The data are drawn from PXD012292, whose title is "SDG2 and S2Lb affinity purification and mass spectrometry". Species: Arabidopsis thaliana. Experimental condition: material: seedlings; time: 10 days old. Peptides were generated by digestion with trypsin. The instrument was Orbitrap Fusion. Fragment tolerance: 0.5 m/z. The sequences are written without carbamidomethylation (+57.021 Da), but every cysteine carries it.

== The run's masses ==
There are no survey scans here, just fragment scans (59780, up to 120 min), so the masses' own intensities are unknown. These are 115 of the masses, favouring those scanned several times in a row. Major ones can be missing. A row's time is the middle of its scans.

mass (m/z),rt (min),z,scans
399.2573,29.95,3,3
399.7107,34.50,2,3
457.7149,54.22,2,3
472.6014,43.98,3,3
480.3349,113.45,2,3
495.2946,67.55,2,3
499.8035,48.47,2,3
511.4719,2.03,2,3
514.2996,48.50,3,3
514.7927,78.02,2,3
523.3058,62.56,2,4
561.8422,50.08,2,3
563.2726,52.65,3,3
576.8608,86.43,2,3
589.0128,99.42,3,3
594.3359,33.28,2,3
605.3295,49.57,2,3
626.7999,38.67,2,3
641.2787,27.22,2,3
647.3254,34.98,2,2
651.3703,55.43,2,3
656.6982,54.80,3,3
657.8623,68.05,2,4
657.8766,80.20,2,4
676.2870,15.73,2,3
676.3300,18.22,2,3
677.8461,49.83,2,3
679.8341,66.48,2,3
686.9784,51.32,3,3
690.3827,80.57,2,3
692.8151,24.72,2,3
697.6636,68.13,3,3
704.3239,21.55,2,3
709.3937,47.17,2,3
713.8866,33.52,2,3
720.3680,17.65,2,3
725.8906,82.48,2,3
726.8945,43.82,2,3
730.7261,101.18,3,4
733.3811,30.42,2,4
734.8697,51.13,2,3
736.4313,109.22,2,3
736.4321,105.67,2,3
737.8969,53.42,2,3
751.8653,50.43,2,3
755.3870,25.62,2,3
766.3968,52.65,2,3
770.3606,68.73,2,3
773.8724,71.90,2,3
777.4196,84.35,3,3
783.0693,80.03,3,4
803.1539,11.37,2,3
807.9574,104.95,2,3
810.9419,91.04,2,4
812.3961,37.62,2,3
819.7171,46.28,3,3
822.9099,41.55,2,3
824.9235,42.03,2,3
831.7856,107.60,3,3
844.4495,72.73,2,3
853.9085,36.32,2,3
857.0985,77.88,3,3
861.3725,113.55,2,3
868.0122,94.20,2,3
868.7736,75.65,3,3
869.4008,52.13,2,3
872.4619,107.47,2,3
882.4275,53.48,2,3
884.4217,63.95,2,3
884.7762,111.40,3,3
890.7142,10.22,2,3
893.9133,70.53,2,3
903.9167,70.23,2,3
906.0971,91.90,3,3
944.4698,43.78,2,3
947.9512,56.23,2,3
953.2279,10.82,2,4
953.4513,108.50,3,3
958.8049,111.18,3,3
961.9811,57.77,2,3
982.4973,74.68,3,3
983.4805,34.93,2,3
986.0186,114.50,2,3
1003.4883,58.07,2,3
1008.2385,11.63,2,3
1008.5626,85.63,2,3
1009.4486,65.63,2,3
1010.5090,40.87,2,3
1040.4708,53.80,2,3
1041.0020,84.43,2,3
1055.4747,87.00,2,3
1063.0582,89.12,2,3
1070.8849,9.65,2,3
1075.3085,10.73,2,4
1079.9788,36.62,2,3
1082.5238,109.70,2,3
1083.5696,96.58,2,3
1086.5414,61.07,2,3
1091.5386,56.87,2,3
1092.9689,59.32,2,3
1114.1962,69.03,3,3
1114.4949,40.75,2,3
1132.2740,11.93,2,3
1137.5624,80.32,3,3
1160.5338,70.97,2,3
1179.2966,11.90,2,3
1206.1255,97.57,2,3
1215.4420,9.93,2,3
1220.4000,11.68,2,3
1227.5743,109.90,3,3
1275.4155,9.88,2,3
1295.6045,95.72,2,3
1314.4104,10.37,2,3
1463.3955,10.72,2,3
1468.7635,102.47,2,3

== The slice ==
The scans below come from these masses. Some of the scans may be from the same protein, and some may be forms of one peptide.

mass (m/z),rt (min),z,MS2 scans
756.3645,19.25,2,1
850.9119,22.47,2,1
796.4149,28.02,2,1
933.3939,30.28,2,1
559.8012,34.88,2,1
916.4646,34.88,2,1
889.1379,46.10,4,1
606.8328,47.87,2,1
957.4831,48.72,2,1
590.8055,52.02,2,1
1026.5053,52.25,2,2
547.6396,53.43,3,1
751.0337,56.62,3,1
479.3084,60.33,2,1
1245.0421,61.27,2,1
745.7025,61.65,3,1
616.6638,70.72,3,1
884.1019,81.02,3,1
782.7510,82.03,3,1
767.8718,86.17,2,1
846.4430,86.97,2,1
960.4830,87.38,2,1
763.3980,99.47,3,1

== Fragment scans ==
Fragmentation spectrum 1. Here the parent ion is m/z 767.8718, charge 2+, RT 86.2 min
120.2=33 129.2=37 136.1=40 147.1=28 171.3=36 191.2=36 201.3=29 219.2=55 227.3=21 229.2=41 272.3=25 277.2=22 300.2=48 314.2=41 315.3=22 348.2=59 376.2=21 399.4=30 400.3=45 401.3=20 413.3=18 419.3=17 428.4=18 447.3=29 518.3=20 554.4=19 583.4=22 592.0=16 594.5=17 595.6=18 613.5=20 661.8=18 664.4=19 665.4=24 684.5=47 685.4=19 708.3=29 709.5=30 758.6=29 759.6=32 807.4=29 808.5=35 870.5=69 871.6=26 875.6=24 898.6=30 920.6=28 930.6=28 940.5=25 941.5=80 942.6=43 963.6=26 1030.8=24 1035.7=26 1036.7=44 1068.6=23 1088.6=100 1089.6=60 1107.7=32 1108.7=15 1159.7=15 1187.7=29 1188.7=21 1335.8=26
Suggested sequence: AFEVFAWTSSSFR
Posterior probability: 0.99
Lower-ranked matches: none
Protein: Nuclear pore complex protein NUP133 (NUP133, F4IGA5)
Fragment annotation:
120.2=33[immonium F] 129.2=37[?] 136.1=40[?] 147.1=28[?] 171.3=36[?] 191.2=36[a2] 201.3=29[b2-H2O] 219.2=55[b2] 227.3=21[?] 229.2=41[?] 272.3=25[?] 277.2=22[?] 300.2=48[?] 314.2=41[?] 315.3=22[?] 348.2=59[b3] 376.2=21[?] 399.4=30[?] 400.3=45[?] 401.3=20[?] 413.3=18[?] 419.3=17[a4] 428.4=18[?] 447.3=29[b4] 518.3=20[?] 554.4=19[?] 583.4=22[y5] 592.0=16[?] 594.5=17[b5 or y10²⁺] 595.6=18[?] 613.5=20[?] 661.8=18[?] 664.4=19[?] 665.4=24[b6] 684.5=47[y6] 685.4=19[y6 13C] 708.3=29[?] 709.5=30[?] 758.6=29[?] 759.6=32[?] 807.4=29[?] 808.5=35[?] 870.5=69[y7] 871.6=26[y7 13C] 875.6=24[?] 898.6=30[?] 920.6=28[?] 930.6=28[?] 940.5=25[?] 941.5=80[y8] 942.6=43[y8 13C] 963.6=26[?] 1030.8=24[?] 1035.7=26[?] 1036.7=44[?] 1068.6=23[?] 1088.6=100[y9] 1089.6=60[y9 13C] 1107.7=32[?] 1108.7=15[?] 1159.7=15[?] 1187.7=29[y10] 1188.7=21[y10 13C] 1335.8=26[?]

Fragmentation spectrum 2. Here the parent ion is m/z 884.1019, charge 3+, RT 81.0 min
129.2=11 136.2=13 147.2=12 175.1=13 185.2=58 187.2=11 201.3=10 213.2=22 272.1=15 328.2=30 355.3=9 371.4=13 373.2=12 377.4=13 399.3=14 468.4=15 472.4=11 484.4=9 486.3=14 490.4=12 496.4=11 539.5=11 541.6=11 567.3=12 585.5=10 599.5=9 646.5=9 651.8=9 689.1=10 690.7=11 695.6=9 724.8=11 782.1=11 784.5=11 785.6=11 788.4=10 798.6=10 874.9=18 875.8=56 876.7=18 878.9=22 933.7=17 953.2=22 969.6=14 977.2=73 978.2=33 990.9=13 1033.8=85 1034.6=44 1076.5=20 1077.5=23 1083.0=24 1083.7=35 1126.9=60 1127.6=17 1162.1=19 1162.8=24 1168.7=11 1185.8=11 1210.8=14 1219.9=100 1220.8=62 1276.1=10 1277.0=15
Suggested sequence: VLDASVLSSTDEHEYGAWTVLTEK
Posterior probability: 0.99
Lower-ranked matches: none
Protein: Nuclear pore complex protein NUP133 (NUP133, F4IGA5)
Fragment annotation:
129.2=11[y1-H2O] 136.2=13[immonium Y] 147.2=12[y1] 175.1=13[?] 185.2=58[a2] 187.2=11[?] 201.3=10[?] 213.2=22[b2] 272.1=15[?] 328.2=30[b3] 355.3=9[?] 371.4=13[?] 373.2=12[?] 377.4=13[y3] 399.3=14[b4] 468.4=15[b5-H2O] 472.4=11[y4-H2O] 484.4=9[?] 486.3=14[b5] 490.4=12[y4] 496.4=11[?] 539.5=11[?] 541.6=11[?] 567.3=12[b6-H2O] 585.5=10[b6] 599.5=9[?] 646.5=9[?] 651.8=9[?] 689.1=10[?] 690.7=11[y6] 695.6=9[?] 724.8=11[?] 782.1=11[y13²⁺] 784.5=11[?] 785.6=11[?] 788.4=10[?] 798.6=10[?] 874.9=18[?] 875.8=56[?] 876.7=18[?] 878.9=22[?] 933.7=17[y16²⁺] 953.2=22[?] 969.6=14[?] 977.2=73[y17²⁺] 978.2=33[?] 990.9=13[?] 1033.8=85[y18²⁺] 1034.6=44[?] 1076.5=20[?] 1077.5=23[?] 1083.0=24[y19²⁺] 1083.7=35[?] 1126.9=60[y20²⁺] 1127.6=17[?] 1162.1=19[y21²⁺] 1162.8=24[?] 1168.7=11[?] 1185.8=11[?] 1210.8=14[?] 1219.9=100[y22²⁺] 1220.8=62[?] 1276.1=10[y23²⁺] 1277.0=15[?]

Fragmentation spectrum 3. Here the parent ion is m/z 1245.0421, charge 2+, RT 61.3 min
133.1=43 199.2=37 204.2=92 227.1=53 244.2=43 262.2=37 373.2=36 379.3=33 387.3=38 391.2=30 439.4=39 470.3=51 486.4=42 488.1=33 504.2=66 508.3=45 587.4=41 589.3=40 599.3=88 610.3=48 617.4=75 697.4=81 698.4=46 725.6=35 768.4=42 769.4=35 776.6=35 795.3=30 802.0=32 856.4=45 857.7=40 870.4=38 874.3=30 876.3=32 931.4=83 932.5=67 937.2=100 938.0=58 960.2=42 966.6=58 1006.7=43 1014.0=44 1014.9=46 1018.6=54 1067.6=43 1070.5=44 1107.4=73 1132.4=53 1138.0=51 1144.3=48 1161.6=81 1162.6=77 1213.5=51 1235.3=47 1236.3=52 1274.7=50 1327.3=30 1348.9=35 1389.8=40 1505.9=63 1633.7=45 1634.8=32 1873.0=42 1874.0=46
Suggested sequence: LICTEPAAEDDITEYASSCSTR
Posterior probability: 0.99
Lower-ranked matches: none
Protein: Sucrose-phosphate synthase 4 (SPS4, F4JLK2)
Fragment annotation:
133.1=43[?] 199.2=37[a2] 204.2=92[?] 227.1=53[b2] 244.2=43[?] 262.2=37[?] 373.2=36[?] 379.3=33[?] 387.3=38[b3] 391.2=30[?] 439.4=39[?] 470.3=51[b4-H2O] 486.4=42[?] 488.1=33[?] 504.2=66[?] 508.3=45[?] 587.4=41[?] 589.3=40[?] 599.3=88[b5-H2O] 610.3=48[y5] 617.4=75[b5] 697.4=81[y6] 698.4=46[y6 13C] 725.6=35[?] 768.4=42[y7] 769.4=35[?] 776.6=35[?] 795.3=30[?] 802.0=32[?] 856.4=45[b8] 857.7=40[?] 870.4=38[?] 874.3=30[?] 876.3=32[?] 931.4=83[y8] 932.5=67[?] 937.2=100[y17²⁺] 938.0=58[?] 960.2=42[?] 966.6=58[?] 1006.7=43[?] 1014.0=44[?] 1014.9=46[?] 1018.6=54[?] 1067.6=43[?] 1070.5=44[?] 1107.4=73[?] 1132.4=53[?] 1138.0=51[?] 1144.3=48[?] 1161.6=81[y10] 1162.6=77[?] 1213.5=51[?] 1235.3=47[?] 1236.3=52[p-H2O²⁺] 1274.7=50[y11] 1327.3=30[?] 1348.9=35[?] 1389.8=40[y12] 1505.9=63[?] 1633.7=45[y14] 1634.8=32[y14 13C] 1873.0=42[y17] 1874.0=46[y17 13C]

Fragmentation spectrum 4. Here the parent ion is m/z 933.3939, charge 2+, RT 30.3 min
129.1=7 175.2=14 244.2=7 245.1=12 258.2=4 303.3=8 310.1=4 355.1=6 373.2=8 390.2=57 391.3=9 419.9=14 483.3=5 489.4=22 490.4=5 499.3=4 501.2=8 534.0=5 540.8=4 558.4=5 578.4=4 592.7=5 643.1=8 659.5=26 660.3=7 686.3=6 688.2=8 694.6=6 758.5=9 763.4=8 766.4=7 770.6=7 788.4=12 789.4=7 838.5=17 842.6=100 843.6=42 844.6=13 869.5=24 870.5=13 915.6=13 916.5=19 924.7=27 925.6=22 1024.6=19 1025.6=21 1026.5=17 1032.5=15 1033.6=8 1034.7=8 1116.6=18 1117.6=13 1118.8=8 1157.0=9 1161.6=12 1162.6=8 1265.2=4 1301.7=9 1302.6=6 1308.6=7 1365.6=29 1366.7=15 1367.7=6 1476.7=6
Suggested sequence: GADEQGM[+15.9949]EDEEGLVSQR
Posterior probability: 0.99
Lower-ranked matches: none
Protein: Coronatine-insensitive protein 1 (COI1, O04197)
Fragment annotation:
129.1=7[b2] 175.2=14[y1] 244.2=7[b3] 245.1=12[?] 258.2=4[?] 303.3=8[y2] 310.1=4[?] 355.1=6[b4-H2O] 373.2=8[b4] 390.2=57[y3] 391.3=9[y3 13C] 419.9=14[?] 483.3=5[b5-H2O] 489.4=22[y4] 490.4=5[y4 13C] 499.3=4[?] 501.2=8[b5] 534.0=5[?] 540.8=4[?] 558.4=5[b6] 578.4=4[?] 592.7=5[?] 643.1=8[?] 659.5=26[y6] 660.3=7[y6 13C] 686.3=6[?] 688.2=8[b7-NH3] 694.6=6[?] 758.5=9[?] 763.4=8[?] 766.4=7[?] 770.6=7[y7-H2O] 788.4=12[y7] 789.4=7[y7 13C] 838.5=17[?] 842.6=100[?] 843.6=42[?] 844.6=13[?] 869.5=24[y15²⁺] 870.5=13[?] 915.6=13[?] 916.5=19[?] 924.7=27[p-H2O²⁺] 925.6=22[?] 1024.6=19[?] 1025.6=21[?] 1026.5=17[?] 1032.5=15[y9] 1033.6=8[y9 13C] 1034.7=8[?] 1116.6=18[?] 1117.6=13[?] 1118.8=8[?] 1157.0=9[?] 1161.6=12[y10] 1162.6=8[y10 13C] 1265.2=4[?] 1301.7=9[?] 1302.6=6[?] 1308.6=7[y11] 1365.6=29[y12] 1366.7=15[y12 13C] 1367.7=6[?] 1476.7=6[?]

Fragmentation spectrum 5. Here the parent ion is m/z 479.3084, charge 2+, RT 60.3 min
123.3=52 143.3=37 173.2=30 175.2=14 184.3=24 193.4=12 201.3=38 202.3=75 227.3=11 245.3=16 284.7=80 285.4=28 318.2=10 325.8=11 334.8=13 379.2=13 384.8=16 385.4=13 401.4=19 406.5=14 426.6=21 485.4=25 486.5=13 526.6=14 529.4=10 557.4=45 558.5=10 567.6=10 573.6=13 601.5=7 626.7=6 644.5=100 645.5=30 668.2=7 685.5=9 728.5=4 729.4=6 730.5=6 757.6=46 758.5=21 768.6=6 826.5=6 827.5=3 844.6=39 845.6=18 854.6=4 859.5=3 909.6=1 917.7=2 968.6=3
Suggested sequence: LSISGVILR
Posterior probability: 0.99
Lower-ranked matches: none
Protein: RNA recognition motif (RRM)-containing protein (ATSPEN2, F4JRD9)
Fragment annotation:
123.3=52[?] 143.3=37[?] 173.2=30[a2] 175.2=14[y1] 184.3=24[?] 193.4=12[?] 201.3=38[b2] 202.3=75[?] 227.3=11[?] 245.3=16[?] 284.7=80[?] 285.4=28[?] 318.2=10[?] 325.8=11[?] 334.8=13[?] 379.2=13[?] 384.8=16[?] 385.4=13[?] 401.4=19[y3 or b4] 406.5=14[?] 426.6=21[?] 485.4=25[?] 486.5=13[?] 526.6=14[?] 529.4=10[a6] 557.4=45[y5] 558.5=10[y5 13C] 567.6=10[?] 573.6=13[?] 601.5=7[?] 626.7=6[?] 644.5=100[y6] 645.5=30[y6 13C] 668.2=7[?] 685.5=9[?] 728.5=4[?] 729.4=6[?] 730.5=6[?] 757.6=46[y7] 758.5=21[y7 13C] 768.6=6[?] 826.5=6[y8-H2O] 827.5=3[?] 844.6=39[y8] 845.6=18[y8 13C] 854.6=4[?] 859.5=3[?] 909.6=1[?] 917.7=2[?] 968.6=3[?]

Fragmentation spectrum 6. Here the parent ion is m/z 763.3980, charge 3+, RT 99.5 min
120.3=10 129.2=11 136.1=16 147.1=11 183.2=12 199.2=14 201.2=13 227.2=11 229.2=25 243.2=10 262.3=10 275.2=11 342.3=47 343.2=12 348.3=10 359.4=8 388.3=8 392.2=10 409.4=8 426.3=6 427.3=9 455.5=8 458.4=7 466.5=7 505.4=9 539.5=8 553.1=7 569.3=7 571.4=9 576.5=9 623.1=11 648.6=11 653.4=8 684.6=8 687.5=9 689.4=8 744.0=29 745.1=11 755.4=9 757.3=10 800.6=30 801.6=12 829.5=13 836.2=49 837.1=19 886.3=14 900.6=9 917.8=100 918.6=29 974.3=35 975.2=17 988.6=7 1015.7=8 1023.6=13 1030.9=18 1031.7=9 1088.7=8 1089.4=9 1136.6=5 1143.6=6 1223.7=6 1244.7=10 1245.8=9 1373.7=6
Suggested sequence: LDLLYALLETEDHCTLIQK
Posterior probability: 0.99
Lower-ranked matches: none
Protein: Coronatine-insensitive protein 1 (COI1, O04197)
Fragment annotation:
120.3=10[?] 129.2=11[y1-H2O] 136.1=16[immonium Y] 147.1=11[y1] 183.2=12[?] 199.2=14[?] 201.2=13[a2] 227.2=11[?] 229.2=25[b2] 243.2=10[?] 262.3=10[?] 275.2=11[y2] 342.3=47[b3] 343.2=12[?] 348.3=10[?] 359.4=8[?] 388.3=8[y3] 392.2=10[?] 409.4=8[?] 426.3=6[?] 427.3=9[a4] 455.5=8[b4] 458.4=7[b8²⁺] 466.5=7[?] 505.4=9[?] 539.5=8[?] 553.1=7[?] 569.3=7[?] 571.4=9[?] 576.5=9[?] 623.1=11[y10²⁺] 648.6=11[?] 653.4=8[?] 684.6=8[?] 687.5=9[y11²⁺ or y17³⁺] 689.4=8[b6] 744.0=29[y12²⁺] 745.1=11[?] 755.4=9[?] 757.3=10[?] 800.6=30[y13²⁺] 801.6=12[?] 829.5=13[?] 836.2=49[y14²⁺] 837.1=19[?] 886.3=14[?] 900.6=9[?] 917.8=100[y15²⁺] 918.6=29[?] 974.3=35[y16²⁺] 975.2=17[?] 988.6=7[?] 1015.7=8[?] 1023.6=13[?] 1030.9=18[y17²⁺] 1031.7=9[?] 1088.7=8[?] 1089.4=9[?] 1136.6=5[?] 1143.6=6[y9] 1223.7=6[?] 1244.7=10[y10] 1245.8=9[y10 13C] 1373.7=6[y11]

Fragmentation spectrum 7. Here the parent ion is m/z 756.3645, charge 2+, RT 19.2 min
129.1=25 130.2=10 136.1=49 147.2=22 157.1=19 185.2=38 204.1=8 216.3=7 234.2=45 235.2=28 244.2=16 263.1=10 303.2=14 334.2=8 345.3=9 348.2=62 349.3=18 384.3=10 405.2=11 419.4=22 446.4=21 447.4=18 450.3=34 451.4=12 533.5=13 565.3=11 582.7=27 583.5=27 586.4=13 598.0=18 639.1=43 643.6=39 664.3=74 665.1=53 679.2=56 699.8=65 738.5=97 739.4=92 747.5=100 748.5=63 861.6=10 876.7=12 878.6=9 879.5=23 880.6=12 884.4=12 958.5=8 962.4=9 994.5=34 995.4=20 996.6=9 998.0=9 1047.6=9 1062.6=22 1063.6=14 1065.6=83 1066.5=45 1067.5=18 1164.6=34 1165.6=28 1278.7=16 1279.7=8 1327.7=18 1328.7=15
Suggested sequence: IAYVADKDADSESK
Posterior probability: 0.99
Lower-ranked matches: none
Protein: Nuclear pore complex protein NUP133 (NUP133, F4IGA5)
Fragment annotation:
129.1=25[y1-H2O] 130.2=10[?] 136.1=49[immonium Y] 147.2=22[y1] 157.1=19[a2] 185.2=38[b2] 204.1=8[?] 216.3=7[y2-H2O] 234.2=45[y2] 235.2=28[?] 244.2=16[?] 263.1=10[?] 303.2=14[?] 334.2=8[?] 345.3=9[y3-H2O] 348.2=62[b3] 349.3=18[?] 384.3=10[?] 405.2=11[?] 419.4=22[a4] 446.4=21[?] 447.4=18[?] 450.3=34[y4] 451.4=12[y4 13C] 533.5=13[y10²⁺] 565.3=11[y5] 582.7=27[?] 583.5=27[?] 586.4=13[?] 598.0=18[?] 639.1=43[?] 643.6=39[?] 664.3=74[y12²⁺] 665.1=53[?] 679.2=56[?] 699.8=65[y13²⁺] 738.5=97[?] 739.4=92[?] 747.5=100[p-H2O²⁺] 748.5=63[?] 861.6=10[?] 876.7=12[?] 878.6=9[?] 879.5=23[y8] 880.6=12[y8 13C] 884.4=12[?] 958.5=8[?] 962.4=9[?] 994.5=34[y9] 995.4=20[y9 13C] 996.6=9[?] 998.0=9[?] 1047.6=9[?] 1062.6=22[b10] 1063.6=14[b10 13C] 1065.6=83[y10] 1066.5=45[y10 13C] 1067.5=18[?] 1164.6=34[y11] 1165.6=28[y11 13C] 1278.7=16[b12] 1279.7=8[b12 13C] 1327.7=18[y12] 1328.7=15[y12 13C]

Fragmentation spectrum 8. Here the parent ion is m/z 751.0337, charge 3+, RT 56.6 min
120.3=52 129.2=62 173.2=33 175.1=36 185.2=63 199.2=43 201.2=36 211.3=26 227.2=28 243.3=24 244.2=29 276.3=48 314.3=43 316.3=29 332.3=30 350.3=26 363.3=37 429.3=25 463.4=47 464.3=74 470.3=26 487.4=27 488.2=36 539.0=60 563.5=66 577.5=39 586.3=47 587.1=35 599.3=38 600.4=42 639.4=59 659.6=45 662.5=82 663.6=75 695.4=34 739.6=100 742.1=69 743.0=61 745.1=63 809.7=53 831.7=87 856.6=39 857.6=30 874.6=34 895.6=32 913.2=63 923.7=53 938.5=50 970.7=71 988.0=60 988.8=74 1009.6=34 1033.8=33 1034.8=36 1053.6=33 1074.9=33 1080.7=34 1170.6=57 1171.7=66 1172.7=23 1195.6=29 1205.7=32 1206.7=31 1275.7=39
Suggested sequence: RIEAEEQSLDAAEM[+15.9949]VVTSTR
Posterior probability: 0.99
Lower-ranked matches: none
Protein: Sucrose-phosphate synthase 4 (SPS4, F4JLK2)
Fragment annotation:
120.3=52[?] 129.2=62[a1] 173.2=33[?] 175.1=36[y1] 185.2=63[?] 199.2=43[?] 201.2=36[?] 211.3=26[?] 227.2=28[?] 243.3=24[?] 244.2=29[?] 276.3=48[y2] 314.3=43[?] 316.3=29[?] 332.3=30[?] 350.3=26[?] 363.3=37[y3] 429.3=25[?] 463.4=47[?] 464.3=74[y4] 470.3=26[?] 487.4=27[?] 488.2=36[?] 539.0=60[?] 563.5=66[y5] 577.5=39[?] 586.3=47[?] 587.1=35[?] 599.3=38[b5] 600.4=42[?] 639.4=59[?] 659.6=45[?] 662.5=82[y6] 663.6=75[?] 695.4=34[?] 739.6=100[?] 742.1=69[?] 743.0=61[?] 745.1=63[?] 809.7=53[y7] 831.7=87[?] 856.6=39[b7] 857.6=30[?] 874.6=34[?] 895.6=32[?] 913.2=63[?] 923.7=53[?] 938.5=50[y8] 970.7=71[?] 988.0=60[?] 988.8=74[b18²⁺] 1009.6=34[y9] 1033.8=33[?] 1034.8=36[?] 1053.6=33[?] 1074.9=33[?] 1080.7=34[y10] 1170.6=57[?] 1171.7=66[b10] 1172.7=23[b10 13C] 1195.6=29[y11] 1205.7=32[?] 1206.7=31[?] 1275.7=39[?]

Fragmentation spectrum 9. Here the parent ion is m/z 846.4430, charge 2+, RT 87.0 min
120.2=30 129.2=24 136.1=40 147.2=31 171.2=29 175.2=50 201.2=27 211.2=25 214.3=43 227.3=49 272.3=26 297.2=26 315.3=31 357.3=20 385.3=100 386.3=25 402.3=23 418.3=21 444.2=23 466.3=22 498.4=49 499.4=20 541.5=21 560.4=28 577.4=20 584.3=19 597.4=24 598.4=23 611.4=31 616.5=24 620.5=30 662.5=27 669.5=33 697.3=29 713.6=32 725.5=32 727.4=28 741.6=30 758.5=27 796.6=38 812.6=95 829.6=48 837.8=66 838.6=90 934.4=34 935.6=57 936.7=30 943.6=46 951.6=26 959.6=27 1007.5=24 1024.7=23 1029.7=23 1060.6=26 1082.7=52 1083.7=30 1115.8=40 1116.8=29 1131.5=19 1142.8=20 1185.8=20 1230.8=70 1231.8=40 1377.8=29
Suggested sequence: VNTFDGDFAQVLPLR
Posterior probability: 0.99
Lower-ranked matches: none
Protein: Nuclear pore complex protein NUP133 (NUP133, F4IGA5)
Fragment annotation:
120.2=30[immonium F] 129.2=24[?] 136.1=40[?] 147.2=31[?] 171.2=29[?] 175.2=50[y1] 201.2=27[?] 211.2=25[?] 214.3=43[b2] 227.3=49[?] 272.3=26[?] 297.2=26[b3-H2O] 315.3=31[b3] 357.3=20[?] 385.3=100[y3] 386.3=25[y3 13C] 402.3=23[?] 418.3=21[?] 444.2=23[b4-H2O] 466.3=22[?] 498.4=49[y4] 499.4=20[y4 13C] 541.5=21[?] 560.4=28[b5-NH3] 577.4=20[b5] 584.3=19[?] 597.4=24[y5] 598.4=23[?] 611.4=31[?] 616.5=24[?] 620.5=30[?] 662.5=27[?] 669.5=33[?] 697.3=29[?] 713.6=32[?] 725.5=32[y6] 727.4=28[?] 741.6=30[?] 758.5=27[?] 796.6=38[y7] 812.6=95[?] 829.6=48[?] 837.8=66[p-H2O²⁺] 838.6=90[?] 934.4=34[?] 935.6=57[?] 936.7=30[?] 943.6=46[y8] 951.6=26[?] 959.6=27[?] 1007.5=24[?] 1024.7=23[?] 1029.7=23[?] 1060.6=26[?] 1082.7=52[?] 1083.7=30[?] 1115.8=40[y10] 1116.8=29[y10 13C] 1131.5=19[?] 1142.8=20[?] 1185.8=20[?] 1230.8=70[y11] 1231.8=40[y11 13C] 1377.8=29[y12]

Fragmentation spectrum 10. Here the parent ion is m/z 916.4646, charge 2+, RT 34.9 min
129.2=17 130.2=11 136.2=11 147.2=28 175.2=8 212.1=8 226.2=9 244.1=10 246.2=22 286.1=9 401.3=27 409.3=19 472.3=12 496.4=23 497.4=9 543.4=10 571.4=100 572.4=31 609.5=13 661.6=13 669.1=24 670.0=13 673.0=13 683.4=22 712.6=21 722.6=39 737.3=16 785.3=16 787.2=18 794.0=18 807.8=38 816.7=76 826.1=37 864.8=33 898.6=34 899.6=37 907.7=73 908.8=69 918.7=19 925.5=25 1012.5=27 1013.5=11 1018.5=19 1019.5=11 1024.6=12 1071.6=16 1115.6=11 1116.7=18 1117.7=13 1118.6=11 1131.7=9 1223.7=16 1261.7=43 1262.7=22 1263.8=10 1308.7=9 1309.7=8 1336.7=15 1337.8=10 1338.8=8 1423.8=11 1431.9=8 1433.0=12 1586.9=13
Suggested sequence: REDAVPQESPNISYVK
Posterior probability: 0.99
Lower-ranked matches: none
Protein: Sucrose-phosphate synthase 4 (SPS4, F4JLK2)
Fragment annotation:
129.2=17[a1 or y1-H2O] 130.2=11[?] 136.2=11[immonium Y] 147.2=28[y1] 175.2=8[?] 212.1=8[?] 226.2=9[?] 244.1=10[?] 246.2=22[y2] 286.1=9[b2] 401.3=27[b3] 409.3=19[y3] 472.3=12[b4] 496.4=23[y4] 497.4=9[y4 13C] 543.4=10[a5] 571.4=100[b5] 572.4=31[b5 13C] 609.5=13[y5] 661.6=13[?] 669.1=24[b12²⁺] 670.0=13[?] 673.0=13[?] 683.4=22[?] 712.6=21[b13²⁺] 722.6=39[?] 737.3=16[?] 785.3=16[?] 787.2=18[?] 794.0=18[b14²⁺] 807.8=38[?] 816.7=76[?] 826.1=37[?] 864.8=33[?] 898.6=34[?] 899.6=37[?] 907.7=73[p-H2O²⁺] 908.8=69[?] 918.7=19[?] 925.5=25[b8] 1012.5=27[b9] 1013.5=11[b9 13C] 1018.5=19[?] 1019.5=11[?] 1024.6=12[?] 1071.6=16[?] 1115.6=11[?] 1116.7=18[?] 1117.7=13[?] 1118.6=11[?] 1131.7=9[?] 1223.7=16[b11] 1261.7=43[y11] 1262.7=22[y11 13C] 1263.8=10[?] 1308.7=9[a12] 1309.7=8[?] 1336.7=15[b12] 1337.8=10[b12 13C] 1338.8=8[?] 1423.8=11[b13] 1431.9=8[y13] 1433.0=12[?] 1586.9=13[b14]

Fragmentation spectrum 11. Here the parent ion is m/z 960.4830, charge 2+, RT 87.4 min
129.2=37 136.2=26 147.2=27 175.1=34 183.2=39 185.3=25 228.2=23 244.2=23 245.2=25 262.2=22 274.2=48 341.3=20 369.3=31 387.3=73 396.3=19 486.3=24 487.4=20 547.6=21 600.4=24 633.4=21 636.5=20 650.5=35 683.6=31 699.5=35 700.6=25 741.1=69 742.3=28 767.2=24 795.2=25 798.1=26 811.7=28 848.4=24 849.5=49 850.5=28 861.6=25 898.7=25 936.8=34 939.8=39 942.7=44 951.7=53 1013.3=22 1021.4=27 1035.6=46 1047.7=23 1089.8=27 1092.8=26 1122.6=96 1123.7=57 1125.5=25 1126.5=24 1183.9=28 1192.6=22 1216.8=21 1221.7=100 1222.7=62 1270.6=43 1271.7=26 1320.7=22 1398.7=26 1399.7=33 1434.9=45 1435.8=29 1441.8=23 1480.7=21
Suggested sequence: SWLVNVVSWDTSAGAATR
Posterior probability: 0.99
Lower-ranked matches: none
Protein: Nuclear pore complex protein NUP133 (NUP133, F4IGA5)
Fragment annotation:
129.2=37[?] 136.2=26[?] 147.2=27[?] 175.1=34[y1] 183.2=39[?] 185.3=25[?] 228.2=23[?] 244.2=23[?] 245.2=25[?] 262.2=22[?] 274.2=48[b2] 341.3=20[?] 369.3=31[b3-H2O] 387.3=73[b3] 396.3=19[?] 486.3=24[b4] 487.4=20[?] 547.6=21[?] 600.4=24[b5] 633.4=21[y7] 636.5=20[?] 650.5=35[?] 683.6=31[?] 699.5=35[b6] 700.6=25[?] 741.1=69[?] 742.3=28[?] 767.2=24[?] 795.2=25[?] 798.1=26[?] 811.7=28[?] 848.4=24[?] 849.5=49[y9] 850.5=28[y9 13C] 861.6=25[?] 898.7=25[?] 936.8=34[?] 939.8=39[?] 942.7=44[?] 951.7=53[p-H2O²⁺] 1013.3=22[?] 1021.4=27[?] 1035.6=46[y10] 1047.7=23[?] 1089.8=27[?] 1092.8=26[?] 1122.6=96[y11] 1123.7=57[y11 13C] 1125.5=25[?] 1126.5=24[?] 1183.9=28[?] 1192.6=22[?] 1216.8=21[?] 1221.7=100[y12] 1222.7=62[y12 13C] 1270.6=43[?] 1271.7=26[?] 1320.7=22[y13] 1398.7=26[?] 1399.7=33[?] 1434.9=45[y14] 1435.8=29[y14 13C] 1441.8=23[?] 1480.7=21[?]

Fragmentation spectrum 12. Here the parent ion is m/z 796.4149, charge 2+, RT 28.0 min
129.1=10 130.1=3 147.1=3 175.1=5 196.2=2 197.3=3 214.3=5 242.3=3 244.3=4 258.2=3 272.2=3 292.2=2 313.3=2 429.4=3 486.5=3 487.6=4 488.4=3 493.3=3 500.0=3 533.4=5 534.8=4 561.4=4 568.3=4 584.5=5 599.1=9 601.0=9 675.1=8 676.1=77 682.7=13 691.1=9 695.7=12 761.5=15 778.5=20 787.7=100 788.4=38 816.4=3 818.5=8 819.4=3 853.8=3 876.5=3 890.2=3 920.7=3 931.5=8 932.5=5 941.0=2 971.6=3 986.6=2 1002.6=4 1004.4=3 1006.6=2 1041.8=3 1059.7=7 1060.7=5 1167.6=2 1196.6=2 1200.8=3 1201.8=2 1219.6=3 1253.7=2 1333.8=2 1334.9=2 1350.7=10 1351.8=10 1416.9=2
Suggested sequence: QLPGHQLSGIEQER
Posterior probability: 0.99
Lower-ranked matches: none
Protein: RNA recognition motif (RRM)-containing protein (ATSPEN2, F4JRD9)
Fragment annotation:
129.1=10[?] 130.1=3[?] 147.1=3[?] 175.1=5[y1] 196.2=2[?] 197.3=3[?] 214.3=5[a2] 242.3=3[b2] 244.3=4[?] 258.2=3[?] 272.2=3[?] 292.2=2[?] 313.3=2[?] 429.4=3[?] 486.5=3[?] 487.6=4[?] 488.4=3[?] 493.3=3[?] 500.0=3[?] 533.4=5[b5] 534.8=4[?] 561.4=4[y4] 568.3=4[?] 584.5=5[?] 599.1=9[y10²⁺] 601.0=9[?] 675.1=8[?] 676.1=77[y12²⁺] 682.7=13[?] 691.1=9[?] 695.7=12[?] 761.5=15[?] 778.5=20[?] 787.7=100[p-H2O²⁺] 788.4=38[?] 816.4=3[?] 818.5=8[y7] 819.4=3[y7 13C] 853.8=3[?] 876.5=3[?] 890.2=3[?] 920.7=3[?] 931.5=8[y8] 932.5=5[y8 13C] 941.0=2[?] 971.6=3[?] 986.6=2[?] 1002.6=4[?] 1004.4=3[?] 1006.6=2[?] 1041.8=3[?] 1059.7=7[y9] 1060.7=5[y9 13C] 1167.6=2[?] 1196.6=2[y10] 1200.8=3[?] 1201.8=2[?] 1219.6=3[?] 1253.7=2[y11] 1333.8=2[y12-NH3] 1334.9=2[y12-NH3 13C] 1350.7=10[y12] 1351.8=10[?] 1416.9=2[?]

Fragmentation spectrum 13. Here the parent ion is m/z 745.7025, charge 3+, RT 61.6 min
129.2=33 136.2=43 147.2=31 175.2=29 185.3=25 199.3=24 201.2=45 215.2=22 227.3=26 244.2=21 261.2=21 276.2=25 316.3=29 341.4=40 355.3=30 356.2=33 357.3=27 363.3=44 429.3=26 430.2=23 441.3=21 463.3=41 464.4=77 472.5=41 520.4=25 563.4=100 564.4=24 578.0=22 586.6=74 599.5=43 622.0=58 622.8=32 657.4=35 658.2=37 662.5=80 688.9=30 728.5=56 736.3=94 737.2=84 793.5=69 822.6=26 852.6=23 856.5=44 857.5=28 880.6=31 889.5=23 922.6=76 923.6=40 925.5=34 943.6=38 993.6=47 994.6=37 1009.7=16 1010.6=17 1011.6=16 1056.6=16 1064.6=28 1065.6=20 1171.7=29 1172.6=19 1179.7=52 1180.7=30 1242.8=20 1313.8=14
Compared with scan 8, the neutral mass is about 15.99 Da lighter. Recurring here: that scan's b7, b10, y1, y2, y3, y4, y5 and y6. Shifted by that mass: that scan's y7 to 793.5, y8 to 922.6, y9 to 993.6, y10 to 1064.6, y11 to 1179.7.
Suggested sequence: RIEAEEQSLDAAEMVVTSTR
Posterior probability: 0.99
Lower-ranked matches: none
Protein: Sucrose-phosphate synthase 4 (SPS4, F4JLK2)
Fragment annotation:
129.2=33[a1] 136.2=43[?] 147.2=31[?] 175.2=29[y1] 185.3=25[?] 199.3=24[?] 201.2=45[?] 215.2=22[?] 227.3=26[?] 244.2=21[?] 261.2=21[?] 276.2=25[y2] 316.3=29[?] 341.4=40[?] 355.3=30[?] 356.2=33[?] 357.3=27[?] 363.3=44[y3] 429.3=26[?] 430.2=23[?] 441.3=21[?] 463.3=41[?] 464.4=77[y4] 472.5=41[b8²⁺] 520.4=25[?] 563.4=100[y5] 564.4=24[y5 13C] 578.0=22[?] 586.6=74[b10²⁺] 599.5=43[b5] 622.0=58[b11²⁺] 622.8=32[?] 657.4=35[b12²⁺] 658.2=37[?] 662.5=80[y6] 688.9=30[?] 728.5=56[b6] 736.3=94[?] 737.2=84[?] 793.5=69[y7] 822.6=26[?] 852.6=23[?] 856.5=44[b7] 857.5=28[b7 13C] 880.6=31[?] 889.5=23[?] 922.6=76[y8] 923.6=40[y8 13C] 925.5=34[b8-H2O] 943.6=38[b8] 993.6=47[y9] 994.6=37[y9 13C] 1009.7=16[?] 1010.6=17[?] 1011.6=16[?] 1056.6=16[b9] 1064.6=28[y10] 1065.6=20[y10 13C] 1171.7=29[b10] 1172.6=19[b10 13C] 1179.7=52[y11] 1180.7=30[y11 13C] 1242.8=20[b11] 1313.8=14[b12]

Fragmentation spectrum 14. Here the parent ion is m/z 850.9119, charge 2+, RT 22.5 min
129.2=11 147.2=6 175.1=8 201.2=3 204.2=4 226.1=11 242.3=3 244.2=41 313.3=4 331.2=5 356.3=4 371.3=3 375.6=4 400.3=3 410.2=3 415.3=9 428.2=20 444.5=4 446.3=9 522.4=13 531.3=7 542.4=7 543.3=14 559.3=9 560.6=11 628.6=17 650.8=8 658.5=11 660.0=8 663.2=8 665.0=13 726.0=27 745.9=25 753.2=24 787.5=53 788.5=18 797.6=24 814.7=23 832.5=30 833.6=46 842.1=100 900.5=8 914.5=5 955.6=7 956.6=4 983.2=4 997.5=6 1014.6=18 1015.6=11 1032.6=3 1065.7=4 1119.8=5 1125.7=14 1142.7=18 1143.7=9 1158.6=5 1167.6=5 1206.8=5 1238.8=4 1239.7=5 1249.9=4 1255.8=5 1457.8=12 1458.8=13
Suggested sequence: ENSDIQNIEDKGNPK
Posterior probability: 0.99
Lower-ranked matches: none
Protein: Nuclear pore complex protein NUP133 (NUP133, F4IGA5)
Fragment annotation:
129.2=11[y1-H2O] 147.2=6[y1] 175.1=8[?] 201.2=3[?] 204.2=4[?] 226.1=11[b2-H2O] 242.3=3[?] 244.2=41[b2 or y2] 313.3=4[b3-H2O] 331.2=5[b3] 356.3=4[?] 371.3=3[?] 375.6=4[?] 400.3=3[?] 410.2=3[?] 415.3=9[y4] 428.2=20[b4-H2O] 444.5=4[?] 446.3=9[b4] 522.4=13[?] 531.3=7[a5] 542.4=7[b5-NH3] 543.3=14[y5] 559.3=9[b5] 560.6=11[?] 628.6=17[y11²⁺] 650.8=8[?] 658.5=11[y6] 660.0=8[?] 663.2=8[?] 665.0=13[?] 726.0=27[?] 745.9=25[?] 753.2=24[?] 787.5=53[y7] 788.5=18[y7 13C] 797.6=24[?] 814.7=23[?] 832.5=30[?] 833.6=46[?] 842.1=100[p-H2O²⁺] 900.5=8[y8] 914.5=5[b8] 955.6=7[?] 956.6=4[?] 983.2=4[?] 997.5=6[y9-NH3] 1014.6=18[y9] 1015.6=11[y9 13C] 1032.6=3[?] 1065.7=4[?] 1119.8=5[?] 1125.7=14[y10-NH3] 1142.7=18[y10] 1143.7=9[y10 13C] 1158.6=5[b10] 1167.6=5[?] 1206.8=5[?] 1238.8=4[y11-NH3] 1239.7=5[?] 1249.9=4[?] 1255.8=5[y11] 1457.8=12[y13] 1458.8=13[y13 13C]

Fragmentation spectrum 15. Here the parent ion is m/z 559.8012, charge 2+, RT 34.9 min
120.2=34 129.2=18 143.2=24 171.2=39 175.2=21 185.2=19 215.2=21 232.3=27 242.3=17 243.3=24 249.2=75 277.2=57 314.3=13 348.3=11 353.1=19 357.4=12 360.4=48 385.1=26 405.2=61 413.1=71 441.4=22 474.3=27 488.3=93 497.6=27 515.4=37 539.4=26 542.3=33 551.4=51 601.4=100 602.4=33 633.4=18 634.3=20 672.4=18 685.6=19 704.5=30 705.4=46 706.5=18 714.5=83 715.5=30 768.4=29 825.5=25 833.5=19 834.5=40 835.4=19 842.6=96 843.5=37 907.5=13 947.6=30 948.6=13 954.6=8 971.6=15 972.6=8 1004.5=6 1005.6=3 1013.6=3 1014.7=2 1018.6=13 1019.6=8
Suggested sequence: FEQLLQQGR
Posterior probability: 0.99
Lower-ranked matches: none
Protein: Sucrose-phosphate synthase 4 (SPS4, F4JLK2)
Fragment annotation:
120.2=34[?] 129.2=18[?] 143.2=24[?] 171.2=39[?] 175.2=21[y1] 185.2=19[?] 215.2=21[y2-NH3] 232.3=27[y2] 242.3=17[?] 243.3=24[?] 249.2=75[a2] 277.2=57[b2] 314.3=13[?] 348.3=11[?] 353.1=19[?] 357.4=12[?] 360.4=48[y3] 385.1=26[?] 405.2=61[b3] 413.1=71[?] 441.4=22[?] 474.3=27[?] 488.3=93[y4] 497.6=27[?] 515.4=37[?] 539.4=26[?] 542.3=33[?] 551.4=51[?] 601.4=100[y5] 602.4=33[y5 13C] 633.4=18[?] 634.3=20[?] 672.4=18[?] 685.6=19[?] 704.5=30[?] 705.4=46[?] 706.5=18[?] 714.5=83[y6] 715.5=30[y6 13C] 768.4=29[?] 825.5=25[y7-NH3] 833.5=19[?] 834.5=40[?] 835.4=19[?] 842.6=96[y7] 843.5=37[y7 13C] 907.5=13[?] 947.6=30[?] 948.6=13[?] 954.6=8[y8-NH3] 971.6=15[y8] 972.6=8[y8 13C] 1004.5=6[?] 1005.6=3[?] 1013.6=3[?] 1014.7=2[?] 1018.6=13[?] 1019.6=8[?]

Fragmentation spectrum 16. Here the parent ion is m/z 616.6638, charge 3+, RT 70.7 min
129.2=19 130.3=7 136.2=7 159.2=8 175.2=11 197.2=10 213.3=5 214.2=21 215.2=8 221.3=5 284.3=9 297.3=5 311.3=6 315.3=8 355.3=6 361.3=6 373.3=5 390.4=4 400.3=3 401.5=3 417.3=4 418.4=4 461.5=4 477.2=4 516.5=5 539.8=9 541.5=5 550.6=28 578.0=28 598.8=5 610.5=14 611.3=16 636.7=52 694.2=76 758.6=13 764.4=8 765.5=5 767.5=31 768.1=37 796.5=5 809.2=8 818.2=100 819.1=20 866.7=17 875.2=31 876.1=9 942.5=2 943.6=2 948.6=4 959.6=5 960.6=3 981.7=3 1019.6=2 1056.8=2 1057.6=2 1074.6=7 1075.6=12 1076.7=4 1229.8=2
Compared with scan 9, the neutral mass is about 156.10 Da heavier. Recurring here: scan 9's b2, b3 and y1. Moved by the same mass: scan 9's y3 to 541.5 (y4 here).
Suggested sequence: VNTFDGDFAQVLPLRR
Posterior probability: 0.99
Lower-ranked matches: none
Protein: Nuclear pore complex protein NUP133 (NUP133, F4IGA5)
Fragment annotation:
129.2=19[?] 130.3=7[?] 136.2=7[?] 159.2=8[?] 175.2=11[y1] 197.2=10[b2-NH3] 213.3=5[?] 214.2=21[b2] 215.2=8[?] 221.3=5[?] 284.3=9[?] 297.3=5[b3-H2O] 311.3=6[?] 315.3=8[b3] 355.3=6[?] 361.3=6[?] 373.3=5[?] 390.4=4[?] 400.3=3[?] 401.5=3[?] 417.3=4[?] 418.4=4[?] 461.5=4[?] 477.2=4[y8²⁺] 516.5=5[?] 539.8=9[?] 541.5=5[y4] 550.6=28[y9²⁺] 578.0=28[?] 598.8=5[?] 610.5=14[?] 611.3=16[?] 636.7=52[y11²⁺] 694.2=76[y12²⁺] 758.6=13[y13-H2O²⁺] 764.4=8[?] 765.5=5[?] 767.5=31[y13²⁺] 768.1=37[?] 796.5=5[?] 809.2=8[y14-H2O²⁺] 818.2=100[y14²⁺] 819.1=20[?] 866.7=17[?] 875.2=31[y15²⁺] 876.1=9[?] 942.5=2[?] 943.6=2[?] 948.6=4[?] 959.6=5[?] 960.6=3[?] 981.7=3[?] 1019.6=2[?] 1056.8=2[?] 1057.6=2[?] 1074.6=7[?] 1075.6=12[?] 1076.7=4[?] 1229.8=2[?]

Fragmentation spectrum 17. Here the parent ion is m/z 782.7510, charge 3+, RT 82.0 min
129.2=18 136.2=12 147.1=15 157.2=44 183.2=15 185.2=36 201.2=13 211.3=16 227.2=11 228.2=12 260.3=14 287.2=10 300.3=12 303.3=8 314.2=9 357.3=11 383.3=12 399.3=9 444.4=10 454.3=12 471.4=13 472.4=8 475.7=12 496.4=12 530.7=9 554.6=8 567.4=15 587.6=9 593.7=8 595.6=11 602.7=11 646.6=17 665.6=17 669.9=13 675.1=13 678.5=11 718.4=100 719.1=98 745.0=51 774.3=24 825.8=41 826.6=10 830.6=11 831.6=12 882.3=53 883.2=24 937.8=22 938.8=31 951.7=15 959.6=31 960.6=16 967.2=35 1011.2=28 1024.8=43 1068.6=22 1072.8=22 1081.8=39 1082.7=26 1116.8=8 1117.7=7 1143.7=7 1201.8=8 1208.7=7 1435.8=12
Suggested sequence: ALNN[+0.9840]GLLVDPHDQQAISDALLK
Posterior probability: 0.65
Lower-ranked matches: ALN[+0.9840]NGLLVDPHDQQAISDALLK - 0.30
Too few site-determining ions to place the modification firmly.
Protein: Sucrose-phosphate synthase 4 (SPS4, F4JLK2)
Fragment annotation for the first candidate:
129.2=18[y1-H2O] 136.2=12[?] 147.1=15[y1] 157.2=44[a2] 183.2=15[?] 185.2=36[b2] 201.2=13[?] 211.3=16[?] 227.2=11[?] 228.2=12[?] 260.3=14[y2] 287.2=10[?] 300.3=12[?] 303.3=8[?] 314.2=9[?] 357.3=11[?] 383.3=12[?] 399.3=9[?] 444.4=10[y4] 454.3=12[b5-NH3] 471.4=13[b5] 472.4=8[?] 475.7=12[?] 496.4=12[?] 530.7=9[?] 554.6=8[?] 567.4=15[b6-NH3] 587.6=9[?] 593.7=8[?] 595.6=11[?] 602.7=11[?] 646.6=17[y6] 665.6=17[?] 669.9=13[y12²⁺] 675.1=13[?] 678.5=11[?] 718.4=100[y13²⁺] 719.1=98[?] 745.0=51[?] 774.3=24[?] 825.8=41[y15²⁺] 826.6=10[?] 830.6=11[y8] 831.6=12[?] 882.3=53[y16²⁺] 883.2=24[?] 937.8=22[?] 938.8=31[y17²⁺] 951.7=15[?] 959.6=31[?] 960.6=16[?] 967.2=35[y18²⁺] 1011.2=28[?] 1024.8=43[y19²⁺] 1068.6=22[y10-H2O] 1072.8=22[?] 1081.8=39[y20²⁺] 1082.7=26[?] 1116.8=8[?] 1117.7=7[?] 1143.7=7[?] 1201.8=8[y11] 1208.7=7[?] 1435.8=12[y13]

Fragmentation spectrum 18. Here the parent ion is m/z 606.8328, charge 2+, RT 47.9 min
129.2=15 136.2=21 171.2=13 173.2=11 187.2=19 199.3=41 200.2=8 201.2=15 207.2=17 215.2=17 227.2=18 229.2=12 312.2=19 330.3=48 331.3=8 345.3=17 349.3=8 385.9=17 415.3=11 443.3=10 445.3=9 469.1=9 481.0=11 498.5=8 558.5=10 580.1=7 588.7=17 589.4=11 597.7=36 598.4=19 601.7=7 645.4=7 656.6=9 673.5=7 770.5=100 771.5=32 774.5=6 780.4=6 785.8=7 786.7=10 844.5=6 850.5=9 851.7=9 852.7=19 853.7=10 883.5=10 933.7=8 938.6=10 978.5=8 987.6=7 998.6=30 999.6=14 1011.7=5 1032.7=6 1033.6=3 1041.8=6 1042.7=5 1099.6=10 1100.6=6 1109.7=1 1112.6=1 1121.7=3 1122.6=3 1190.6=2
Suggested sequence: ITDLPLDNGVR
Posterior probability: 0.99
Lower-ranked matches: none
Protein: Coronatine-insensitive protein 1 (COI1, O04197)
Fragment annotation:
129.2=15[?] 136.2=21[?] 171.2=13[?] 173.2=11[?] 187.2=19[a2] 199.3=41[?] 200.2=8[?] 201.2=15[?] 207.2=17[?] 215.2=17[b2] 227.2=18[?] 229.2=12[?] 312.2=19[b3-H2O] 330.3=48[b3] 331.3=8[?] 345.3=17[?] 349.3=8[?] 385.9=17[y7²⁺] 415.3=11[a4] 443.3=10[b4] 445.3=9[y4] 469.1=9[?] 481.0=11[?] 498.5=8[?] 558.5=10[?] 580.1=7[?] 588.7=17[?] 589.4=11[?] 597.7=36[p-H2O²⁺] 598.4=19[?] 601.7=7[?] 645.4=7[?] 656.6=9[?] 673.5=7[y6] 770.5=100[y7] 771.5=32[y7 13C] 774.5=6[?] 780.4=6[?] 785.8=7[?] 786.7=10[?] 844.5=6[?] 850.5=9[?] 851.7=9[?] 852.7=19[?] 853.7=10[?] 883.5=10[y8] 933.7=8[?] 938.6=10[?] 978.5=8[?] 987.6=7[?] 998.6=30[y9] 999.6=14[y9 13C] 1011.7=5[?] 1032.7=6[?] 1033.6=3[?] 1041.8=6[?] 1042.7=5[?] 1099.6=10[y10] 1100.6=6[y10 13C] 1109.7=1[?] 1112.6=1[?] 1121.7=3[?] 1122.6=3[?] 1190.6=2[?]

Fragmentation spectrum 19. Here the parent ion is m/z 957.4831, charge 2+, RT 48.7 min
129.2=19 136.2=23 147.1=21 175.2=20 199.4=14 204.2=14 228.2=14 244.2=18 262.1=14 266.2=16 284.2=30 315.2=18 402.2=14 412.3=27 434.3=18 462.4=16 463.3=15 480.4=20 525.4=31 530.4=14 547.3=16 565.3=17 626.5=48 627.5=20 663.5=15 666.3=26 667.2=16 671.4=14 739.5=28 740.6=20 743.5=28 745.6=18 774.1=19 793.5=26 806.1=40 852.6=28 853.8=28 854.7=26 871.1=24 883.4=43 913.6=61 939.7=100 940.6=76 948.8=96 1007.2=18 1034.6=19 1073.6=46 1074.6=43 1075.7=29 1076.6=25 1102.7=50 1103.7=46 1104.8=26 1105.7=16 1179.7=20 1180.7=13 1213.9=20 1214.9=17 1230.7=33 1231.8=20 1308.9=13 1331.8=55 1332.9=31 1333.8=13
Suggested sequence: ASSSSYTQYSLLTLQHK
Posterior probability: 0.99
Lower-ranked matches: none
Protein: Nuclear pore complex protein NUP133 (NUP133, F4IGA5)
Fragment annotation:
129.2=19[y1-H2O] 136.2=23[immonium Y] 147.1=21[y1] 175.2=20[?] 199.4=14[?] 204.2=14[?] 228.2=14[b3-H2O] 244.2=18[?] 262.1=14[?] 266.2=16[y2-H2O] 284.2=30[y2] 315.2=18[b4-H2O] 402.2=14[b5-H2O] 412.3=27[y3] 434.3=18[?] 462.4=16[?] 463.3=15[?] 480.4=20[?] 525.4=31[y4] 530.4=14[?] 547.3=16[?] 565.3=17[b6-H2O] 626.5=48[y5] 627.5=20[y5 13C] 663.5=15[?] 666.3=26[b7-H2O] 667.2=16[?] 671.4=14[?] 739.5=28[y6] 740.6=20[?] 743.5=28[?] 745.6=18[?] 774.1=19[?] 793.5=26[?] 806.1=40[?] 852.6=28[y7] 853.8=28[?] 854.7=26[?] 871.1=24[?] 883.4=43[?] 913.6=61[?] 939.7=100[y8] 940.6=76[y8 13C] 948.8=96[p-H2O²⁺] 1007.2=18[?] 1034.6=19[?] 1073.6=46[?] 1074.6=43[?] 1075.7=29[?] 1076.6=25[?] 1102.7=50[y9] 1103.7=46[?] 1104.8=26[?] 1105.7=16[?] 1179.7=20[?] 1180.7=13[?] 1213.9=20[?] 1214.9=17[?] 1230.7=33[y10] 1231.8=20[y10 13C] 1308.9=13[?] 1331.8=55[y11] 1332.9=31[y11 13C] 1333.8=13[?]

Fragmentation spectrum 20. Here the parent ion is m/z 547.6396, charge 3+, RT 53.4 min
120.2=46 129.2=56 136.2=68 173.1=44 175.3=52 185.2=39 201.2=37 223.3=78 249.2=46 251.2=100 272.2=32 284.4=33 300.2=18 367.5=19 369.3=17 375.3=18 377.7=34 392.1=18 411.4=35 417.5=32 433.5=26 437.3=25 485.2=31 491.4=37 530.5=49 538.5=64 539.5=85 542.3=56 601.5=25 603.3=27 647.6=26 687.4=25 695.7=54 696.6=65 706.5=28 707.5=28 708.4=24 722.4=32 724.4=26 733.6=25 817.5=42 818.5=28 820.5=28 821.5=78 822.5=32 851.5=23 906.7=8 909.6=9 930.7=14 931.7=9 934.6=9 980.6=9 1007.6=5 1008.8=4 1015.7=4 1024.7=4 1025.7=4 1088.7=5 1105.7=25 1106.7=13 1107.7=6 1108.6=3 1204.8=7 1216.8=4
Suggested sequence: HLWVGNLPHGILER
Posterior probability: 0.99
Lower-ranked matches: none
Protein: RNA recognition motif (RRM)-containing protein (ATSPEN2, F4JRD9)
Fragment annotation:
120.2=46[?] 129.2=56[?] 136.2=68[?] 173.1=44[?] 175.3=52[y1] 185.2=39[?] 201.2=37[?] 223.3=78[a2] 249.2=46[?] 251.2=100[b2] 272.2=32[?] 284.4=33[?] 300.2=18[?] 367.5=19[?] 369.3=17[y10³⁺] 375.3=18[?] 377.7=34[?] 392.1=18[?] 411.4=35[?] 417.5=32[y3] 433.5=26[?] 437.3=25[b3] 485.2=31[?] 491.4=37[?] 530.5=49[y4] 538.5=64[?] 539.5=85[?] 542.3=56[?] 601.5=25[?] 603.3=27[y11²⁺] 647.6=26[?] 687.4=25[?] 695.7=54[?] 696.6=65[?] 706.5=28[y6-H2O] 707.5=28[?] 708.4=24[?] 722.4=32[?] 724.4=26[y6] 733.6=25[?] 817.5=42[?] 818.5=28[?] 820.5=28[b7] 821.5=78[y7] 822.5=32[y7 13C] 851.5=23[?] 906.7=8[?] 909.6=9[?] 930.7=14[?] 931.7=9[?] 934.6=9[y8] 980.6=9[?] 1007.6=5[?] 1008.8=4[?] 1015.7=4[?] 1024.7=4[?] 1025.7=4[?] 1088.7=5[y10-NH3] 1105.7=25[y10] 1106.7=13[y10 13C] 1107.7=6[?] 1108.6=3[?] 1204.8=7[y11] 1216.8=4[?]

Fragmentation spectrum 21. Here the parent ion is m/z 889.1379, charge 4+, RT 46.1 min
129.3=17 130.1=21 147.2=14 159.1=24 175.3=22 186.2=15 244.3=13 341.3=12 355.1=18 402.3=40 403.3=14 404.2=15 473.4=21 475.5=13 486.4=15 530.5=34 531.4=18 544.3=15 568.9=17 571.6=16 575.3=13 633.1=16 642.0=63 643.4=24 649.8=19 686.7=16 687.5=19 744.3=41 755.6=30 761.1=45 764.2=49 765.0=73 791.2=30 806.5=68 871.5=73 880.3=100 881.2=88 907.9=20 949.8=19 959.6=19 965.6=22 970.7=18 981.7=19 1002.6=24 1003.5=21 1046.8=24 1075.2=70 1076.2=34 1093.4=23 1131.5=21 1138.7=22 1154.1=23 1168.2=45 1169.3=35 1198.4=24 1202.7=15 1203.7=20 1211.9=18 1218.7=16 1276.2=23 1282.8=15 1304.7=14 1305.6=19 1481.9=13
Suggested sequence: NAADQDDWDRHHQASTN[+0.9840]EGWSEEETLQNLR
Posterior probability: 0.50
Lower-ranked matches: NAADQDDWDRHHQ[+0.9840]ASTNEGWSEEETLQNLR - 0.10; NAADQ[+0.9840]DDWDRHHQASTNEGWSEEETLQNLR - 0.10; NAADQDDWDRHHQASTNEGWSEEETLQNLR isolated at M+1 - 0.05
Protein: Nuclear pore complex protein NUP133 (NUP133, F4IGA5), if the peptide is right
Fragment annotation for the first candidate:
129.3=17[?] 130.1=21[?] 147.2=14[?] 159.1=24[immonium W] 175.3=22[y1] 186.2=15[b2] 244.3=13[?] 341.3=12[?] 355.1=18[b4-NH3] 402.3=40[y3] 403.3=14[y3 13C] 404.2=15[?] 473.4=21[?] 475.5=13[?] 486.4=15[?] 530.5=34[y4] 531.4=18[?] 544.3=15[?] 568.9=17[?] 571.6=16[?] 575.3=13[?] 633.1=16[?] 642.0=63[?] 643.4=24[y5] 649.8=19[?] 686.7=16[?] 687.5=19[?] 744.3=41[y19³⁺ or y6] 755.6=30[?] 761.1=45[?] 764.2=49[?] 765.0=73[?] 791.2=30[?] 806.5=68[?] 871.5=73[?] 880.3=100[y22³⁺] 881.2=88[?] 907.9=20[?] 949.8=19[?] 959.6=19[?] 965.6=22[?] 970.7=18[?] 981.7=19[?] 1002.6=24[y8] 1003.5=21[?] 1046.8=24[b18²⁺ or y18²⁺] 1075.2=70[b19²⁺] 1076.2=34[?] 1093.4=23[?] 1131.5=21[y9] 1138.7=22[?] 1154.1=23[?] 1168.2=45[b20²⁺] 1169.3=35[?] 1198.4=24[?] 1202.7=15[?] 1203.7=20[?] 1211.9=18[b21²⁺] 1218.7=16[y10] 1276.2=23[?] 1282.8=15[?] 1304.7=14[?] 1305.6=19[?] 1481.9=13[?]

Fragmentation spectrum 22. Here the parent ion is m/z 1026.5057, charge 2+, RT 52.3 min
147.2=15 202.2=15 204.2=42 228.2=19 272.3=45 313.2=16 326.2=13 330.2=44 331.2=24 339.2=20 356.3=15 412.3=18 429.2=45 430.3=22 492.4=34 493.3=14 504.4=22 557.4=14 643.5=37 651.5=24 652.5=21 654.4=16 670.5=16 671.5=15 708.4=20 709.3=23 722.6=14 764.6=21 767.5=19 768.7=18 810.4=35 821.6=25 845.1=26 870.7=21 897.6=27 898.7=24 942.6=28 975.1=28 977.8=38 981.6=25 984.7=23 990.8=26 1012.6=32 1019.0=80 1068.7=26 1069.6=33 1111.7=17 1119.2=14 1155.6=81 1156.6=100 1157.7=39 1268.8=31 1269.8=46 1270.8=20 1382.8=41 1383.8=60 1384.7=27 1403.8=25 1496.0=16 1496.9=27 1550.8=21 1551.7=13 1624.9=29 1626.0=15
Suggested sequence: SNQVQLNISSSSVSEGYPR
Posterior probability: 0.99
Lower-ranked matches: none
Protein: Nuclear pore complex protein NUP133 (NUP133, F4IGA5)
Fragment annotation:
147.2=15[?] 202.2=15[b2] 204.2=42[?] 228.2=19[?] 272.3=45[y2] 313.2=16[b3-NH3] 326.2=13[?] 330.2=44[b3] 331.2=24[?] 339.2=20[?] 356.3=15[?] 412.3=18[b4-NH3] 429.2=45[b4] 430.3=22[?] 492.4=34[y4] 493.3=14[y4 13C] 504.4=22[?] 557.4=14[b5] 643.5=37[?] 651.5=24[?] 652.5=21[?] 654.4=16[?] 670.5=16[b6] 671.5=15[?] 708.4=20[y6] 709.3=23[?] 722.6=14[?] 764.6=21[?] 767.5=19[b7-NH3] 768.7=18[?] 810.4=35[?] 821.6=25[?] 845.1=26[?] 870.7=21[?] 897.6=27[b8] 898.7=24[?] 942.6=28[?] 975.1=28[?] 977.8=38[?] 981.6=25[y9] 984.7=23[b9] 990.8=26[?] 1012.6=32[?] 1019.0=80[?] 1068.7=26[y10] 1069.6=33[?] 1111.7=17[?] 1119.2=14[?] 1155.6=81[y11] 1156.6=100[?] 1157.7=39[?] 1268.8=31[y12] 1269.8=46[?] 1270.8=20[?] 1382.8=41[y13] 1383.8=60[?] 1384.7=27[?] 1403.8=25[a14] 1496.0=16[y14] 1496.9=27[?] 1550.8=21[?] 1551.7=13[?] 1624.9=29[?] 1626.0=15[?]

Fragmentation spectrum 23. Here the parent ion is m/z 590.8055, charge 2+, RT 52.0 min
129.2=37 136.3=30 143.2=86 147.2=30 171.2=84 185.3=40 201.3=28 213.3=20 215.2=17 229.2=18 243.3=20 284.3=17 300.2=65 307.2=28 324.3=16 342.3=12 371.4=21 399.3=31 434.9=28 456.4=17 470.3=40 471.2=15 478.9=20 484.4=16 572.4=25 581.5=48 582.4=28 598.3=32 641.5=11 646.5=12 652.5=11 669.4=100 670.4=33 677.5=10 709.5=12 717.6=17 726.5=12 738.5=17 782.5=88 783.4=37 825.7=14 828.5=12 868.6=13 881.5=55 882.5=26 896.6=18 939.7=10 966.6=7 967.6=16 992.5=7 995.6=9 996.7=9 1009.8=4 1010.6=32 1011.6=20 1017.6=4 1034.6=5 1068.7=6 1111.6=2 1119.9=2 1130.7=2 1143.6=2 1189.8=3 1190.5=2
Suggested sequence: GLEVLAQYCK
Posterior probability: 0.99
Lower-ranked matches: none
Protein: Coronatine-insensitive protein 1 (COI1, O04197)
Fragment annotation:
129.2=37[y1-H2O] 136.3=30[?] 143.2=86[a2] 147.2=30[y1] 171.2=84[b2] 185.3=40[?] 201.3=28[?] 213.3=20[?] 215.2=17[?] 229.2=18[?] 243.3=20[?] 284.3=17[?] 300.2=65[b3] 307.2=28[y2] 324.3=16[?] 342.3=12[?] 371.4=21[a4] 399.3=31[b4] 434.9=28[?] 456.4=17[?] 470.3=40[y3] 471.2=15[y3 13C] 478.9=20[?] 484.4=16[a5] 572.4=25[?] 581.5=48[p-H2O²⁺] 582.4=28[?] 598.3=32[y4] 641.5=11[?] 646.5=12[?] 652.5=11[?] 669.4=100[y5] 670.4=33[y5 13C] 677.5=10[?] 709.5=12[?] 717.6=17[?] 726.5=12[?] 738.5=17[?] 782.5=88[y6] 783.4=37[y6 13C] 825.7=14[?] 828.5=12[?] 868.6=13[?] 881.5=55[y7] 882.5=26[y7 13C] 896.6=18[?] 939.7=10[?] 966.6=7[?] 967.6=16[?] 992.5=7[y8-H2O] 995.6=9[?] 996.7=9[?] 1009.8=4[?] 1010.6=32[y8] 1011.6=20[y8 13C] 1017.6=4[b9-NH3] 1034.6=5[b9] 1068.7=6[?] 1111.6=2[?] 1119.9=2[?] 1130.7=2[?] 1143.6=2[?] 1189.8=3[?] 1190.5=2[?]

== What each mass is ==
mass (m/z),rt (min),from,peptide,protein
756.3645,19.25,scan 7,IAYVADKDADSESK,NUP133
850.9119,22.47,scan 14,ENSDIQNIEDKGNPK,NUP133
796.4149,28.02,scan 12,QLPGHQLSGIEQER,ATSPEN2
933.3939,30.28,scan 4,GADEQGM[+15.9949]EDEEGLVSQR,COI1
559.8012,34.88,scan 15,FEQLLQQGR,SPS4
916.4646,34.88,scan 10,REDAVPQESPNISYVK,SPS4
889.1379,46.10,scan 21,NAADQDDWDRHHQASTN[+0.9840]EGWSEEETLQNLR (uncertain),"NUP133, if the peptide is right"
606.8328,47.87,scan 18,ITDLPLDNGVR,COI1
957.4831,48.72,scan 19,ASSSSYTQYSLLTLQHK,NUP133
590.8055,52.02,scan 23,GLEVLAQYCK,COI1
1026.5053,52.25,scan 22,SNQVQLNISSSSVSEGYPR,NUP133
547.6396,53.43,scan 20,HLWVGNLPHGILER,ATSPEN2
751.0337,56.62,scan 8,RIEAEEQSLDAAEM[+15.9949]VVTSTR,SPS4
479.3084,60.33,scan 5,LSISGVILR,ATSPEN2
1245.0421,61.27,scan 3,LICTEPAAEDDITEYASSCSTR,SPS4
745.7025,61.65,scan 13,RIEAEEQSLDAAEMVVTSTR,SPS4
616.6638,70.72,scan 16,VNTFDGDFAQVLPLRR,NUP133
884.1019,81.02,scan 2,VLDASVLSSTDEHEYGAWTVLTEK,NUP133
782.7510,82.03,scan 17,ALNN[+0.9840]GLLVDPHDQQAISDALLK (site uncertain),SPS4
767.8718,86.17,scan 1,AFEVFAWTSSSFR,NUP133
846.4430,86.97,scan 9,VNTFDGDFAQVLPLR,NUP133
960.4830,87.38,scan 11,SWLVNVVSWDTSAGAATR,NUP133
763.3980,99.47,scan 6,LDLLYALLETEDHCTLIQK,COI1

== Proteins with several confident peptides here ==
- Scans 1, 2, 7, 9, 11, 14, 16, 19 and 22: 9 peptides of Nuclear pore complex protein NUP133 (NUP133, F4IGA5). These scans cover residues 159-176, 273-291, 383-399, 482-505, 557-571, 1083-1096, 1148-1160 and 1219-1234 of its 1285 residues. Scan 21 may belong here too.
- Scans 3, 8, 10, 13, 15 and 17: 5 peptides of Sucrose-phosphate synthase 4 (SPS4, F4JLK2). These scans cover residues 367-375, 390-409, 636-657, 884-905 and 1017-1032 of its 1050 residues.
- Scans 4, 6, 18 and 23: 4 peptides of Coronatine-insensitive protein 1 (COI1, O04197). These scans cover residues 298-316, 333-342, 352-368 and 419-429 of its 592 residues.
- Scans 5, 12 and 20: 3 peptides of RNA recognition motif (RRM)-containing protein (ATSPEN2, F4JRD9). These scans cover residues 24-37, 374-387 and 582-590 of its 823 residues.